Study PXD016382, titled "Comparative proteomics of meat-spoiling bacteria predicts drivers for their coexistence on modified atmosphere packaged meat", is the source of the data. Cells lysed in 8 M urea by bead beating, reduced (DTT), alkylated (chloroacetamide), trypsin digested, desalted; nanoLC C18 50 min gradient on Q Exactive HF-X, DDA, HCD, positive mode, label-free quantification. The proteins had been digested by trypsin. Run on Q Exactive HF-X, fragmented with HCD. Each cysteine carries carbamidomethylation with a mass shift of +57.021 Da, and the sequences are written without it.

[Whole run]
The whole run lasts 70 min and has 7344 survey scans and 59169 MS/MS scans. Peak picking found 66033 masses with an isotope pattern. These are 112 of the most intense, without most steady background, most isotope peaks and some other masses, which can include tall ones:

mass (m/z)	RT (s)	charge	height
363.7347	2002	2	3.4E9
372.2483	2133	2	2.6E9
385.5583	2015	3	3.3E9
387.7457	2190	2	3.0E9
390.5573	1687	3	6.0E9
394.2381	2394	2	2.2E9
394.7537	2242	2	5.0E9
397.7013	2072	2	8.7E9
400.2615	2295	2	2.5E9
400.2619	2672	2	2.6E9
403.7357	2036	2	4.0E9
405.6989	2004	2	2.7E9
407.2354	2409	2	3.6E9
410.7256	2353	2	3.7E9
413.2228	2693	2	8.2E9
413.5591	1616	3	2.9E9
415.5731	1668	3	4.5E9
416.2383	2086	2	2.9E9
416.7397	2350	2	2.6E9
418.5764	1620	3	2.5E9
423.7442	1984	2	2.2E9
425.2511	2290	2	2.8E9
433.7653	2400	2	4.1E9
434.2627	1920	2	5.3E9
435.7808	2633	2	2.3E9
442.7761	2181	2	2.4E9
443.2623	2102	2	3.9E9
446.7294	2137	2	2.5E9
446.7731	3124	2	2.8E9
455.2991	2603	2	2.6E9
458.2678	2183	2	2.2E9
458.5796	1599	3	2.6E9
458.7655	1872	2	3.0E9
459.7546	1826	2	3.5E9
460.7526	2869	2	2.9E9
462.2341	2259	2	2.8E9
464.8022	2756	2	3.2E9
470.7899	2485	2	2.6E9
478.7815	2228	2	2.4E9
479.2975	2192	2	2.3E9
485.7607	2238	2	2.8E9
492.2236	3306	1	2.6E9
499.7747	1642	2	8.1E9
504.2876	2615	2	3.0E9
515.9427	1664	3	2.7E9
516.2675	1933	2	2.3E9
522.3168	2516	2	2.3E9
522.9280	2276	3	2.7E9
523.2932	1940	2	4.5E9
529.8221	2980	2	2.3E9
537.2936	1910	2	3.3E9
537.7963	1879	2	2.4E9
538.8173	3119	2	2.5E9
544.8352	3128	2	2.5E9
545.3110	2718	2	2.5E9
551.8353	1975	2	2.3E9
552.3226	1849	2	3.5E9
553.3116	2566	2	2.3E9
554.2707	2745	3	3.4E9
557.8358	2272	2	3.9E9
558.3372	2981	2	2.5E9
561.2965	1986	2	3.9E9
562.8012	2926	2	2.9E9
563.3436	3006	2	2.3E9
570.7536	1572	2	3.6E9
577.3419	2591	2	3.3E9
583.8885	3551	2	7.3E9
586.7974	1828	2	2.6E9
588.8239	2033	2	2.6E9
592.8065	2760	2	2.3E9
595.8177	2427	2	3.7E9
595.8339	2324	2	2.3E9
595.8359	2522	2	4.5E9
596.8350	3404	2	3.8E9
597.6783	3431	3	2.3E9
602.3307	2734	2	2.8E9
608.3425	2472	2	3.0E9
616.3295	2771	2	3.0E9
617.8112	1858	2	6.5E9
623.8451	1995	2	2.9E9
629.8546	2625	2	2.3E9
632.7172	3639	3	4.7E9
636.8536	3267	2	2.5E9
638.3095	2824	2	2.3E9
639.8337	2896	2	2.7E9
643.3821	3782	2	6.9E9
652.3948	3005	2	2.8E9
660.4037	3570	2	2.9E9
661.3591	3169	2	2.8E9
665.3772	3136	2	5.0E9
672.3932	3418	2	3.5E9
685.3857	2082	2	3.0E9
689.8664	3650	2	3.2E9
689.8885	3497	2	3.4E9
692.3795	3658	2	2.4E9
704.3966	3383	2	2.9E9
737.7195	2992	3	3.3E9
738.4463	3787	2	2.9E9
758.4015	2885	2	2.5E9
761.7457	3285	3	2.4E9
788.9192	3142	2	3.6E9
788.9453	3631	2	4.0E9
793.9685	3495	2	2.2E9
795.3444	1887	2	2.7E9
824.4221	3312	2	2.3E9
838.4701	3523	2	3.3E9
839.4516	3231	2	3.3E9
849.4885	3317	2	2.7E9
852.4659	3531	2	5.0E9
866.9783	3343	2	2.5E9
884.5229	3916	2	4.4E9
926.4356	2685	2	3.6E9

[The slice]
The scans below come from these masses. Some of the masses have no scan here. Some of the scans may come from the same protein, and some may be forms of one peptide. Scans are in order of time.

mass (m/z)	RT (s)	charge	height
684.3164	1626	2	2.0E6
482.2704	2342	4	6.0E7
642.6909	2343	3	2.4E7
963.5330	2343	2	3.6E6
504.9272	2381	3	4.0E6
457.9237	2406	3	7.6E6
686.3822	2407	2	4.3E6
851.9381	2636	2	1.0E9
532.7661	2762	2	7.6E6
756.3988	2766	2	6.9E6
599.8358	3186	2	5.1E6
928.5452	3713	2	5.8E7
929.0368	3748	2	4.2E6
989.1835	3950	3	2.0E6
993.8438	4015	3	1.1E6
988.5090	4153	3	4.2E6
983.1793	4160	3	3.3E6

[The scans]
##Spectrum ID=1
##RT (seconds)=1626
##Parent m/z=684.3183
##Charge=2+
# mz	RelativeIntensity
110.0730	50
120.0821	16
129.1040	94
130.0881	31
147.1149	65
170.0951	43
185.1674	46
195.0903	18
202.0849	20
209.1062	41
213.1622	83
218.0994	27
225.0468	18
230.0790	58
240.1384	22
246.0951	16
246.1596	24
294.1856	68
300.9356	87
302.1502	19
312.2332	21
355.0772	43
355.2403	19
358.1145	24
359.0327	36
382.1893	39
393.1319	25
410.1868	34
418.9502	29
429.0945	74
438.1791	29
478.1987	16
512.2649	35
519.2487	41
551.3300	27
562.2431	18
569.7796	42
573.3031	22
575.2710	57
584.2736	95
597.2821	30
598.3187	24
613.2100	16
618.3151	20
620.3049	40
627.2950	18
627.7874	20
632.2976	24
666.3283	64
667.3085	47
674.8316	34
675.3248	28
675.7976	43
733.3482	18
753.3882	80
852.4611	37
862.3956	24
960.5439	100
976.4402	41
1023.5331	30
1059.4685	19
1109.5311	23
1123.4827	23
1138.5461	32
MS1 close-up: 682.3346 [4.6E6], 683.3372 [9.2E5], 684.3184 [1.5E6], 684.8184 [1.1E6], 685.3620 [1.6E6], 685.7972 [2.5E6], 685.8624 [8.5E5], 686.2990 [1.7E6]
Interpreted peaks: 120.0821 (Imm-F), 129.1040 (y1-18), 130.0881 (y1-17), 147.1149 (y1), 202.0849 (a2), 230.0790 (b2), 294.1856 (y2), 512.2649 (y9^2), 551.3300 (y4), 569.7796 (y10^2), 627.2950 (y11^2), 675.7976 (p-17^2), 753.3882 (y6), 852.4611 (y7), 1023.5331 (y9), 1138.5461 (y10)
Best match: NDDGNVSDKEFK, probability 98%

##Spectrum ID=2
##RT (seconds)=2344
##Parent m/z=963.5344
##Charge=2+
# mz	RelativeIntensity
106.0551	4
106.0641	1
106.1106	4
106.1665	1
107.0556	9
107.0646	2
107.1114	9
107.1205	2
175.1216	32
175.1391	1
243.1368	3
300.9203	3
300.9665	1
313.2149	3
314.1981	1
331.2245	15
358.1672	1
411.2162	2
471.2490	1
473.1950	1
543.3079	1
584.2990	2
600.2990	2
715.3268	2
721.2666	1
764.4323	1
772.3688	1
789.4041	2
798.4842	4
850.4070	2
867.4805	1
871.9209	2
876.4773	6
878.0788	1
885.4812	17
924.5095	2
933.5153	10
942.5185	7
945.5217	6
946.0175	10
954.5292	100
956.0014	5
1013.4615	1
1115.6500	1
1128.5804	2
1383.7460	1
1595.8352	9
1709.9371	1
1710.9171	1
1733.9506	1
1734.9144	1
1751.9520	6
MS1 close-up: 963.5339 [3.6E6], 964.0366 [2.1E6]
Interpreted peaks: 175.1216 (y1), 243.1368 (internal IE), 313.2149 (y2-18), 314.1981 (y2-17), 331.2245 (y2), 543.3079 (y4), 764.4323 (y12^2), 772.3688 (b8-17), 789.4041 (b8), 798.4842 (y6), 867.4805 (b16-18^2), 876.4773 (b16^2), 885.4812 (y15^2), 954.5292 (p-18^2), 1128.5804 (b11), 1383.7460 (b13), 1595.8352 (b15), 1733.9506 (b16-18), 1734.9144 (b16-17), 1751.9520 (b16)
Best match: VGGANYQVPIEVRPDRR, probability 90%

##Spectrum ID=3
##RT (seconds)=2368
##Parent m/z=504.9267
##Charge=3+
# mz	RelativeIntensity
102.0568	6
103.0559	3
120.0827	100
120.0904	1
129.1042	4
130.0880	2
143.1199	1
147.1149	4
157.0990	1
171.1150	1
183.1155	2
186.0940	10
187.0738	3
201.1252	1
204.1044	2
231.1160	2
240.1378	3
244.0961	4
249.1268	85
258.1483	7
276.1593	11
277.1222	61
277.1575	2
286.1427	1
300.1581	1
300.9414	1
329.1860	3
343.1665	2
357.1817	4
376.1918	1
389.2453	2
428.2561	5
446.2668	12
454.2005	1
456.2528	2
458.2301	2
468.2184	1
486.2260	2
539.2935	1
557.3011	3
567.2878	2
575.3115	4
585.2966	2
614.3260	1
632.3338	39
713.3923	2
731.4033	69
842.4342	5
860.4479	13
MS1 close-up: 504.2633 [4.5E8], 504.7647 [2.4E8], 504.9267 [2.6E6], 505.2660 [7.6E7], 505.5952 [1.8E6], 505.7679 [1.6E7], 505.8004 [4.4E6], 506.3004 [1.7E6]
Interpreted peaks: none made
Best match: unknown

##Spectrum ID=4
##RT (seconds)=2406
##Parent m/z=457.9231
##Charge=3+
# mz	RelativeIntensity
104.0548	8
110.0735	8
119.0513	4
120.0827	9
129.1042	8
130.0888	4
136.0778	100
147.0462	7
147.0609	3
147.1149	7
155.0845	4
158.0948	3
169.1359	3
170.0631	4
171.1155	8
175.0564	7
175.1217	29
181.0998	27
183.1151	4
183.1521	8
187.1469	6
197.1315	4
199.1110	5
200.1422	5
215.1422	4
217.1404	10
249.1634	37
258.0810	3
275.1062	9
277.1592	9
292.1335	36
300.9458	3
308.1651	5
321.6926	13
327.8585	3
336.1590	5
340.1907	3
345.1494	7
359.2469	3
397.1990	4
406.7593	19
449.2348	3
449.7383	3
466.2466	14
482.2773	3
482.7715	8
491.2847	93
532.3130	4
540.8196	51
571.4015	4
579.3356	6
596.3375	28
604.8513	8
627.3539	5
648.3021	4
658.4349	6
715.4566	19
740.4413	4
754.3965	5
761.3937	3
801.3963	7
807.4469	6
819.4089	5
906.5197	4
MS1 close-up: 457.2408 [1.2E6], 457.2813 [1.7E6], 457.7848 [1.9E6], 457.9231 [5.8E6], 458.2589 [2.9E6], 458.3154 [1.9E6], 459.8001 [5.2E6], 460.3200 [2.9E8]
Interpreted peaks: 136.0778 (Imm-Y), 158.0948 (y1-17), 169.1359 (internal VP-28), 175.1217 (y1), 197.1315 (internal VP), 275.1062 (b2-17), 292.1335 (b2), 321.6926 (y5^2), 327.8585 (y8^3), 340.1907 (internal PIE), 482.2773 (y8-18^2), 482.7715 (y8-17^2), 491.2847 (y8^2), 540.8196 (y9^2), 596.3375 (y10-17^2), 604.8513 (y10^2), 754.3965 (y6-17)
Best match: YQVPIEVRPDR, probability 99%

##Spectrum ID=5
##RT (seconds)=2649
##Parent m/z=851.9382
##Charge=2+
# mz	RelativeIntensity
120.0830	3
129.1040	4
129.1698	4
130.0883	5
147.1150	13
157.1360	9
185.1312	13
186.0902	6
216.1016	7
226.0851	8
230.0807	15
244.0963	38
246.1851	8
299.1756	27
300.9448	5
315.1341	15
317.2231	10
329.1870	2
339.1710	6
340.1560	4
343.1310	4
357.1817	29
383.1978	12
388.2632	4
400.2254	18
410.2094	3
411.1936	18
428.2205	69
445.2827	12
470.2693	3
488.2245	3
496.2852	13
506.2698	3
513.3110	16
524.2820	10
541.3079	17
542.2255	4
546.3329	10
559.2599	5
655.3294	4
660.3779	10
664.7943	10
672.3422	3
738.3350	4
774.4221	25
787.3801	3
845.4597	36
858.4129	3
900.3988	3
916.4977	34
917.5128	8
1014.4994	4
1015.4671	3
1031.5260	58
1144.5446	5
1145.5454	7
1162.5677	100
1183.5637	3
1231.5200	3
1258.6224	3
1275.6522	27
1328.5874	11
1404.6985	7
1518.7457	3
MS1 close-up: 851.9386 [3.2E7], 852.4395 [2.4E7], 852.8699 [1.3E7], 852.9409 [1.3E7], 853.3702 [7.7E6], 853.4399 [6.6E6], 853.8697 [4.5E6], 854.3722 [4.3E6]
Interpreted peaks: 129.1040 (y1-18), 130.0883 (y1-17), 147.1150 (y1), 157.1360 (a2), 185.1312 (b2), 186.0902 (internal AN), 216.1016 (internal NT), 226.0851 (internal NE-18), 244.0963 (internal NE), 246.1851 (y2), 299.1756 (b3), 315.1341 (internal ANE), 317.2231 (y3), 339.1710 (internal NEI-18), 357.1817 (internal NEI), 388.2632 (y4), 400.2254 (a4), 410.2094 (b4-18), 411.1936 (b4-17), 428.2205 (b4), 445.2827 (y5), 488.2245 (internal NEIM), 513.3110 (a5), 524.2820 (b5-17), 541.3079 (b5), 546.3329 (y6), 660.3779 (y7), 672.3422 (b6), 774.4221 (y8), 787.3801 (b7), 845.4597 (y9), 858.4129 (b8), 916.4977 (y10), 1014.4994 (y11-17), 1031.5260 (y11), 1145.5454 (y12-17), 1162.5677 (y12), 1258.6224 (y13-17), 1275.6522 (y13), 1404.6985 (y14), 1518.7457 (y15)
Best match: LANEIMDAANNTGAAVK, probability 99%

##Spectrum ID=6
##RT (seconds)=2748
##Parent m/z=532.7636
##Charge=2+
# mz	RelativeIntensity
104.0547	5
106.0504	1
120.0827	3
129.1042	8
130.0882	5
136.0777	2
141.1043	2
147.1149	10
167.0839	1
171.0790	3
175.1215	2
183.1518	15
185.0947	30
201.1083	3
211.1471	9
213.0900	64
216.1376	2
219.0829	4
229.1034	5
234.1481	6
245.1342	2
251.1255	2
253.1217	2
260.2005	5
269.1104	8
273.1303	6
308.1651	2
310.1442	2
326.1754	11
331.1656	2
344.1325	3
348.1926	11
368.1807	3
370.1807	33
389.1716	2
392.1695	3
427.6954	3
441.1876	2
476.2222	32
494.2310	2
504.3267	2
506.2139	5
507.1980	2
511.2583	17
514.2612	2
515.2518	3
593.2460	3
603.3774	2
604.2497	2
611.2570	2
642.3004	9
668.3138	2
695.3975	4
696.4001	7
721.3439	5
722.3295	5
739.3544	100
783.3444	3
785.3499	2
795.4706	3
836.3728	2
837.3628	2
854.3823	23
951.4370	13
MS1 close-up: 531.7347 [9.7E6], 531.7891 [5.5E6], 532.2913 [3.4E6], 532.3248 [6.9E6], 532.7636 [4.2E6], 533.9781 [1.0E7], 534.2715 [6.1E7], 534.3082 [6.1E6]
Interpreted peaks: 104.0547 (Imm-M), 129.1042 (y1-18), 130.0882 (y1-17), 136.0777 (Imm-Y), 147.1149 (y1), 183.1518 (a2), 185.0947 (internal PD-28), 201.1083 (internal PM-28), 211.1471 (b2), 213.0900 (internal PD), 216.1376 (y2-18), 229.1034 (internal PM), 234.1481 (y2), 308.1651 (b3-18), 310.1442 (internal PDP), 326.1754 (b3), 331.1656 (y3-17), 344.1325 (internal DPM), 348.1926 (y3), 370.1807 (y6^2), 392.1695 (internal PMY), 427.6954 (y7^2), 441.1876 (internal PDPM), 476.2222 (y8^2), 494.2310 (y4-17), 506.2139 (internal PMYN), 507.1980 (internal DPMY), 511.2583 (y4), 593.2460 (internal PMYNS), 604.2497 (internal PDPMY), 642.3004 (y5), 721.3439 (y6-18), 722.3295 (y6-17), 739.3544 (y6), 836.3728 (y7-18), 837.3628 (y7-17), 854.3823 (y7), 951.4370 (y8)
Best match: LPDPMYNSK, probability 99%

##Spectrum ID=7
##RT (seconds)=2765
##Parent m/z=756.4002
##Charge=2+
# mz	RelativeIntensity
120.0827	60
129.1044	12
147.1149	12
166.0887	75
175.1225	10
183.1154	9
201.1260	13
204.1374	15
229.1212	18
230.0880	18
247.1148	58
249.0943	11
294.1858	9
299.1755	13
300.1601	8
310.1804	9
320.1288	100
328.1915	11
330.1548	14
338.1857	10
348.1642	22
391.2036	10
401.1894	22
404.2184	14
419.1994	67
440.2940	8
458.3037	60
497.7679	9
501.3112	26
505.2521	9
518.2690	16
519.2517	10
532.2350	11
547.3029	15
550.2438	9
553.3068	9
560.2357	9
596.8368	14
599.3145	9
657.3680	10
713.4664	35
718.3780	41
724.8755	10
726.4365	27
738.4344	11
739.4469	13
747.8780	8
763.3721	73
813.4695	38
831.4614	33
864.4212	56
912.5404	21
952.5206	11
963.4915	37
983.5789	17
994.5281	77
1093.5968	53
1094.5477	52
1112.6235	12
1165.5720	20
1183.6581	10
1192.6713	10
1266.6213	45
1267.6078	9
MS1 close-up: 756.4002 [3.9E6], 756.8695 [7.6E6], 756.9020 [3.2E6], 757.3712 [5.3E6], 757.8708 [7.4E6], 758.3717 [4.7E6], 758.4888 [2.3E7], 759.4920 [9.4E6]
Interpreted peaks: 120.0827 (Imm-F), 129.1044 (y1-18), 147.1149 (y1), 320.1288 (b3), 391.2036 (a4), 401.1894 (b4-18), 419.1994 (b4), 497.7679 (y8^2), 505.2521 (y4), 518.2690 (b5), 547.3029 (y9^2), 596.8368 (y10^2), 718.3780 (y6), 747.8780 (p-17^2), 831.4614 (y7), 994.5281 (y8), 1093.5968 (y9), 1192.6713 (y10)
Best match: DGFVVYIGRPTCK, probability 99%

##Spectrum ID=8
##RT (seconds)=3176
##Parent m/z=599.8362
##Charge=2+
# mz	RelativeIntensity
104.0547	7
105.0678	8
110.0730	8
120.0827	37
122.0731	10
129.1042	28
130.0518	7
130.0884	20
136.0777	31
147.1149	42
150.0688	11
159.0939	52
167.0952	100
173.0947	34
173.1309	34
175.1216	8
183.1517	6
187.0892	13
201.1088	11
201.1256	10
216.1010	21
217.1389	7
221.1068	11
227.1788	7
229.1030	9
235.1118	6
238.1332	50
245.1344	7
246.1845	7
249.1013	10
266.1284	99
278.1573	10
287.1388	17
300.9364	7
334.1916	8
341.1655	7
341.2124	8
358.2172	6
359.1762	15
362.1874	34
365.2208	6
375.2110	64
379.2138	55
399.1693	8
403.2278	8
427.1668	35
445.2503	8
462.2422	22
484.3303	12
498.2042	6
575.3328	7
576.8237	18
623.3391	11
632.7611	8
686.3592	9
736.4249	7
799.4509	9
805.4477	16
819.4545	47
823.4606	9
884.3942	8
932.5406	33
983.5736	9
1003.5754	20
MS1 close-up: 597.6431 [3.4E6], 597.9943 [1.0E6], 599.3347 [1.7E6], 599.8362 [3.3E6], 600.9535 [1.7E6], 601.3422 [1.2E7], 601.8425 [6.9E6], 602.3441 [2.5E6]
Interpreted peaks: 120.0827 (Imm-F), 129.1042 (y1-18), 130.0884 (y1-17), 136.0777 (Imm-Y), 147.1149 (y1), 201.1256 (y2-17), 216.1010 (b2), 287.1388 (b3), 365.2208 (y3), 686.3592 (y6), 799.4509 (y7), 983.5736 (y9)
Best match: SQAILYSAFAK, probability 99%

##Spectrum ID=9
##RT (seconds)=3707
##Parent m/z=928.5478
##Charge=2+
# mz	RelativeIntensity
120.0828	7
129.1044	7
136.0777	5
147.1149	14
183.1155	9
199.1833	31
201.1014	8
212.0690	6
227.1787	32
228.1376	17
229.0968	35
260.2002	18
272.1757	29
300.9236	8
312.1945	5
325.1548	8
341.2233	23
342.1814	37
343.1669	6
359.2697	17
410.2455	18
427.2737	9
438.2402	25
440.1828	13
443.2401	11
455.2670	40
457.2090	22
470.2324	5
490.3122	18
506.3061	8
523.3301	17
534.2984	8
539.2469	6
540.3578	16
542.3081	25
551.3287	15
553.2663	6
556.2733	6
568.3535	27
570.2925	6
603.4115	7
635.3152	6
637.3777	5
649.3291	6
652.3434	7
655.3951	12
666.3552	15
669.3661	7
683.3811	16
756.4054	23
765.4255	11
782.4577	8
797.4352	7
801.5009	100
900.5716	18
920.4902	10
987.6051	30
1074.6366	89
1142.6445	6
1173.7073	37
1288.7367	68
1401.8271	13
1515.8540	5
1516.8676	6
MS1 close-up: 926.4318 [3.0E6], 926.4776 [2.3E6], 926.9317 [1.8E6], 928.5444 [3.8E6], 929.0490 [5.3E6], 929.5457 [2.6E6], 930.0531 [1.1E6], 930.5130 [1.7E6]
Interpreted peaks: 129.1044 (y1-18), 147.1149 (y1), 199.1833 (a2), 201.1014 (internal NN-28), 227.1787 (b2), 228.1376 (internal LN), 229.0968 (internal NN), 260.2002 (y2), 312.1945 (internal PTL), 341.2233 (b3), 342.1814 (internal LNN), 343.1669 (internal NLD), 359.2697 (y3), 427.2737 (a4), 438.2402 (b4-17), 443.2401 (internal PTLM), 455.2670 (b4), 457.2090 (internal NNLD), 490.3122 (y4), 540.3578 (a5), 542.3081 (internal PTLMV), 551.3287 (b5-17), 568.3535 (b5), 655.3951 (internal PTLMVI), 666.3552 (b6-17), 683.3811 (b6), 765.4255 (b7-17), 782.4577 (b7), 801.5009 (y7), 900.5716 (y8), 987.6051 (y9), 1074.6366 (y10), 1173.7073 (y11), 1288.7367 (y12), 1401.8271 (y13), 1515.8540 (y14), 1516.8676 (y14+i)
Best match: LLNNLDVSSVPTLMVIK, probability 99%

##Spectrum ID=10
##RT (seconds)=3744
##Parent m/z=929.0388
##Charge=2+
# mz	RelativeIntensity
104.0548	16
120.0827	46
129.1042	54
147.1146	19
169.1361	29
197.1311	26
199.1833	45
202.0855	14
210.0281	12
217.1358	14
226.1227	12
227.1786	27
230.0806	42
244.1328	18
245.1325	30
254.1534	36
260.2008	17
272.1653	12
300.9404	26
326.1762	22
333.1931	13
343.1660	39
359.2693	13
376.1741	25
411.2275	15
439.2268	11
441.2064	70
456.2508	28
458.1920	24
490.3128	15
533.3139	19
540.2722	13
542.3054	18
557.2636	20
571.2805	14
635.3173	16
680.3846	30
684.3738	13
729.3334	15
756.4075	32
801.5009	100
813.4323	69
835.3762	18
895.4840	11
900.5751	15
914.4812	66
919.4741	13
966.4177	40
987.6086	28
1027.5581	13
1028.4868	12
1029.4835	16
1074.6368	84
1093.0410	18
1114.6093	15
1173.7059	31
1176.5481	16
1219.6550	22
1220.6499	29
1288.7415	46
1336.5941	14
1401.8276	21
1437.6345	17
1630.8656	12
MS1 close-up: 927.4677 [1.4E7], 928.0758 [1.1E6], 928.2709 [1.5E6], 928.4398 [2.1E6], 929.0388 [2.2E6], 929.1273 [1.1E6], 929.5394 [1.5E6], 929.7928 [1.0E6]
Against scan 9, this peptide measures about 0.98 Da heavier. Shared peaks include that scan's y4, y7, y8, y9, y10, y11, y12 and y13. Moved by the same mass: that scan's b4 to 456.2508.
Interpreted peaks: 104.0548 (Imm-M), 129.1042 (y1-18), 147.1146 (y1), 199.1833 (a2), 227.1786 (b2), 260.2008 (y2), 343.1660 (internal LN[+0.9840]N), 359.2693 (y3), 439.2268 (b4-17), 456.2508 (b4), 458.1920 (internal N[+0.9840]NLD), 490.3128 (y4), 542.3054 (internal PTLMV), 801.5009 (y7), 900.5751 (y8), 987.6086 (y9), 1074.6368 (y10), 1173.7059 (y11), 1288.7415 (y12), 1401.8276 (y13)
Best match: LLN[+0.9840]NLDVSSVPTLMVIK, probability 55%; LLNN[+0.9840]LDVSSVPTLMVIK, probability 45%
Positional isomers that this scan does not fully resolve.

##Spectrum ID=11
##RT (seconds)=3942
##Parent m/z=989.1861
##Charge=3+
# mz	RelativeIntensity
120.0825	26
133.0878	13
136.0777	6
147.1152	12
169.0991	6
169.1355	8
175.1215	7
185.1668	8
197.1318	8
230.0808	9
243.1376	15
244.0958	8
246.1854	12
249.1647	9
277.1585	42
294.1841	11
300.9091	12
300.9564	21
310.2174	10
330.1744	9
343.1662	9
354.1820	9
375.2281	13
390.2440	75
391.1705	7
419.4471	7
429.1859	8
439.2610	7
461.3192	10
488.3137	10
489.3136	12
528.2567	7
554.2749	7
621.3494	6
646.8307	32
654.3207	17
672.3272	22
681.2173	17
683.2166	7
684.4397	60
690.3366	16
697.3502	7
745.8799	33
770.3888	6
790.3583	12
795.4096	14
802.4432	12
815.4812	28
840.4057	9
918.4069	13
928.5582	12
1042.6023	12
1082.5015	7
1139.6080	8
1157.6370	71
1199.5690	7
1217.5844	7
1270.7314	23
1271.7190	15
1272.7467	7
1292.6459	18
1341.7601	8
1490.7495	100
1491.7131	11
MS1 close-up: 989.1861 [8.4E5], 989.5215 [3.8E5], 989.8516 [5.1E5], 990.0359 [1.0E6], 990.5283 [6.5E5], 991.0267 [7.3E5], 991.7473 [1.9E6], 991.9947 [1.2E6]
Interpreted peaks: 120.0825 (Imm-F), 147.1152 (y1), 243.1376 (b2), 246.1854 (y2), 310.2174 (internal PVL), 330.1744 (b3), 343.1662 (internal IN[+0.9840]N), 375.2281 (y3), 439.2610 (internal PVLE), 488.3137 (y4), 672.3272 (b7-18), 684.4397 (y6), 690.3366 (b7), 815.4812 (y7), 840.4057 (b9-18), 928.5582 (y8), 1042.6023 (y9), 1139.6080 (y10-18), 1157.6370 (y10), 1270.7314 (y11), 1341.7601 (y12)
Best match: IESTTGTPAM[+15.9949]EVFDQAIN[+0.9840]NIMPVLEVK isolated at M+1, probability 80%; IESTTGTPAM[+15.9949]EVFDQAINN[+0.9840]IMPVLEVK isolated at M+1, probability 10%

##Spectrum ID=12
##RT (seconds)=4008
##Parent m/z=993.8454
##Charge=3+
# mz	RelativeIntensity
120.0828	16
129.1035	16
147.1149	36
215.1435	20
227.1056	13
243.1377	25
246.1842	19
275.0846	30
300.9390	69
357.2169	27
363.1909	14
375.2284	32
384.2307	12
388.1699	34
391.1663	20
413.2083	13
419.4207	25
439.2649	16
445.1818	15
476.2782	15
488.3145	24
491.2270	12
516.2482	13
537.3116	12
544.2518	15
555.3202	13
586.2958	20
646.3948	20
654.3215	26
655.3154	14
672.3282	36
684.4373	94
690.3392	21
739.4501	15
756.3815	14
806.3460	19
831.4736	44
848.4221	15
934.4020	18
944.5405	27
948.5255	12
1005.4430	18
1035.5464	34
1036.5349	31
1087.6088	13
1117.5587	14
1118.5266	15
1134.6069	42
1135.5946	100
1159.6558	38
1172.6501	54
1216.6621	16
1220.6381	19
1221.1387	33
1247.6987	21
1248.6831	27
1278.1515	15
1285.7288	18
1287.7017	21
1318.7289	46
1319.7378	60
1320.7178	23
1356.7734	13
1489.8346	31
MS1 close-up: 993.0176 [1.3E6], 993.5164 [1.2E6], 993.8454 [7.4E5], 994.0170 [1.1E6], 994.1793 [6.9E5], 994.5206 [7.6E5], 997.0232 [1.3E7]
Interpreted peaks: 120.0828 (Imm-F), 129.1035 (y1-18), 147.1149 (y1), 215.1435 (a2), 243.1377 (b2), 246.1842 (y2), 357.2169 (y3-18), 375.2284 (y3), 391.1663 (internal FDQ), 413.2083 (b4-18), 445.1818 (internal PAM[+15.9949]E), 488.3145 (y4), 544.2518 (internal PAM[+15.9949]EV), 672.3282 (b7-18), 684.4373 (y6), 690.3392 (b7), 831.4736 (y7), 1172.6501 (y10), 1285.7288 (y11), 1356.7734 (y12)
Best match: IESTTGTPAM[+15.9949]EVFDQAINNIM[+15.9949]PVLEVK, probability 99%

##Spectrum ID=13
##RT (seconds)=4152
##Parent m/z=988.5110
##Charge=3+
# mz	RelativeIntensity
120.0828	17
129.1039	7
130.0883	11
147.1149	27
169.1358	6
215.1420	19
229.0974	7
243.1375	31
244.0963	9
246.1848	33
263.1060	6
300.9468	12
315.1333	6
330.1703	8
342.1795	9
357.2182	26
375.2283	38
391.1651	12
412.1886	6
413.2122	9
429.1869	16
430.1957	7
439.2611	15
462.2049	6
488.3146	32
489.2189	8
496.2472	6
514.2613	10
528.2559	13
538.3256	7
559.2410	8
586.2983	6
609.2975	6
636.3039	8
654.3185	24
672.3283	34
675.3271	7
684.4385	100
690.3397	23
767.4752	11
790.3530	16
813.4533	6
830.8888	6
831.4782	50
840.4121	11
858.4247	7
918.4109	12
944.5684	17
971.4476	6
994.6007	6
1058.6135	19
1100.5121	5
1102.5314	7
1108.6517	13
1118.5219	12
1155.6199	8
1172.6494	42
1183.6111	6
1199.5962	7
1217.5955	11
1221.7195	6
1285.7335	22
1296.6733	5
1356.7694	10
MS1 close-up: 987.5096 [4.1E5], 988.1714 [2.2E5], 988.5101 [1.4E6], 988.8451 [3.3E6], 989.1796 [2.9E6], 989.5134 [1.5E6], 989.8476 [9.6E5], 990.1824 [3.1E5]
Compared with scan 12, this peptide measures about 16.00 Da lighter. The peaks in common include that scan's y2, y3, y4, y6, y7, y10, y11 and y12.
Interpreted peaks: 120.0828 (Imm-F), 129.1039 (y1-18), 130.0883 (y1-17), 147.1149 (y1), 215.1420 (a2), 229.0974 (internal NN), 243.1375 (b2), 244.0963 (internal DQ), 246.1848 (y2), 263.1060 (internal FD), 315.1333 (internal DQA), 330.1703 (b3), 342.1795 (internal INN), 357.2182 (y3-18), 375.2283 (y3), 391.1651 (internal FDQ), 413.2122 (b4-18), 429.1869 (internal PAME), 439.2611 (internal PVLE), 462.2049 (internal FDQA), 488.3146 (y4), 489.2189 (internal NNIM[+15.9949]), 514.2613 (b5-18), 528.2559 (internal PAMEV), 672.3283 (b7-18), 675.3271 (internal PAMEVF), 684.4385 (y6), 690.3397 (b7), 767.4752 (y7-64), 831.4782 (y7), 858.4247 (b9), 944.5684 (y8), 994.6007 (y9-64), 1058.6135 (y9), 1100.5121 (b11-18), 1108.6517 (y10-64), 1118.5219 (b11), 1155.6199 (y10-17), 1172.6494 (y10), 1217.5955 (b12), 1285.7335 (y11), 1356.7694 (y12)
Best match: IESTTGTPAMEVFDQAINNIM[+15.9949]PVLEVK, probability 99%

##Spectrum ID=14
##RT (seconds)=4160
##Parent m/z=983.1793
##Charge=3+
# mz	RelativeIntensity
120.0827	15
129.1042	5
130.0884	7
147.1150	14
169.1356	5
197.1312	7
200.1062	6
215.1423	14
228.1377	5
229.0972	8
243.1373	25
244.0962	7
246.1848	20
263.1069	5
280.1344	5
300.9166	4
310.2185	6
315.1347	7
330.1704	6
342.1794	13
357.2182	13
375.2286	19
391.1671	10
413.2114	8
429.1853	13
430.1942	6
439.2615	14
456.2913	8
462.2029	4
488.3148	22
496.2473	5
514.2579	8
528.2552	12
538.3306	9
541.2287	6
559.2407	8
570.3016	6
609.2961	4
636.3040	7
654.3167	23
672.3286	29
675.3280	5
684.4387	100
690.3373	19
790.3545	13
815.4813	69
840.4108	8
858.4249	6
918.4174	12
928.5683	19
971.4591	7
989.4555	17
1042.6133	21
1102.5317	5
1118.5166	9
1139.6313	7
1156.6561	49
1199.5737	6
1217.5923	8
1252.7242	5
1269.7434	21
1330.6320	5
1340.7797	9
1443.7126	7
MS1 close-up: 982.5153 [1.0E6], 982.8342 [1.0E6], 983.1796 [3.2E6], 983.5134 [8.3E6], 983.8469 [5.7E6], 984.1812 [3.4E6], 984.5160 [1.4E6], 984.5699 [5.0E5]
Against scan 13, the neutral mass is about 16.00 Da lighter. Recurring here: that scan's b9, b11, b12, y1, y2, y3, y4 and y6. Moved by the same mass: scan 13's y7 to 815.4813, y8 to 928.5683, y9 to 1042.6133, y10 to 1156.6561, y11 to 1269.7434.
Interpreted peaks: 120.0827 (Imm-F), 129.1042 (y1-18), 130.0884 (y1-17), 147.1150 (y1), 169.1356 (internal PV-28), 197.1312 (internal PV), 200.1062 (internal QA), 215.1423 (a2), 228.1377 (internal IN), 229.0972 (internal NN), 243.1373 (b2), 244.0962 (internal DQ), 246.1848 (y2), 263.1069 (internal FD), 310.2185 (internal PVL), 315.1347 (internal DQA), 330.1704 (b3), 342.1794 (internal INN), 357.2182 (y3-18), 375.2286 (y3), 391.1671 (internal FDQ), 413.2114 (b4-18), 429.1853 (internal PAME), 439.2615 (internal PVLE), 462.2029 (internal FDQA), 488.3148 (y4), 514.2579 (b5-18), 528.2552 (internal PAMEV), 538.3306 (internal PVLEV), 672.3286 (b7-18), 675.3280 (internal PAMEVF), 684.4387 (y6), 690.3373 (b7), 815.4813 (y7), 858.4249 (b9), 928.5683 (y8), 971.4591 (b10-18), 1042.6133 (y9), 1118.5166 (b11), 1139.6313 (y10-17), 1156.6561 (y10), 1199.5737 (b12-18), 1217.5923 (b12), 1252.7242 (y11-17), 1269.7434 (y11), 1340.7797 (y12)
Best match: IESTTGTPAMEVFDQAINNIMPVLEVK, probability 99%

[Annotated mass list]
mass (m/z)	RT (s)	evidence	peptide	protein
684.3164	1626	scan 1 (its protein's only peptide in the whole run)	NDDGNVSDKEFK	Lipoprotein (A0A1D2KDI4) (rests on one peptide)
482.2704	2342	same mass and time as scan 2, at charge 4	VGGANYQVPIEVRPDRR	rpsG
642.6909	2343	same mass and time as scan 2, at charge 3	VGGANYQVPIEVRPDRR	rpsG
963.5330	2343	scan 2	VGGANYQVPIEVRPDRR	rpsG
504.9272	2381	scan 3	unknown	-
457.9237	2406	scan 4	YQVPIEVRPDR	rpsG
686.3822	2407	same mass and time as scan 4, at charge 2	YQVPIEVRPDR	rpsG
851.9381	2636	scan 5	LANEIMDAANNTGAAVK	rpsG
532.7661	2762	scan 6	LPDPMYNSK	rpsG
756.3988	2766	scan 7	DGFVVYIGRPTCK	Thioredoxin (A0A1D2KBJ1)
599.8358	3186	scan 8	SQAILYSAFAK	rpsG
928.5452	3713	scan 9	LLNNLDVSSVPTLMVIK	Thioredoxin (A0A1D2KBJ1)
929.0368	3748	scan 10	LLN[+0.9840]NLDVSSVPTLMVIK (site uncertain)	Thioredoxin (A0A1D2KBJ1)
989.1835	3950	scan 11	IESTTGTPAM[+15.9949]EVFDQAIN[+0.9840]NIMPVLEVK isolated at M+1 (uncertain)	rpsG
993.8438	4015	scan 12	IESTTGTPAM[+15.9949]EVFDQAINNIM[+15.9949]PVLEVK	rpsG
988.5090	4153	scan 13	IESTTGTPAMEVFDQAINNIM[+15.9949]PVLEVK	rpsG
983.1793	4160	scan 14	IESTTGTPAMEVFDQAINNIMPVLEVK	rpsG

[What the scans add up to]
- Scans 2, 4, 5, 6, 8, 11, 12, 13 and 14: 6 peptides of Small ribosomal subunit protein uS7 (rpsG, A0A1D2LJ94). These scans cover residues 13-21, 39-76, 80-96 and 120-136 of its 156 residues.
- Scans 7, 9 and 10: 2 peptides of Thioredoxin (CNY62_03835, A0A1D2KBJ1). These scans cover residues 54-66 and 105-121 of its 149 residues.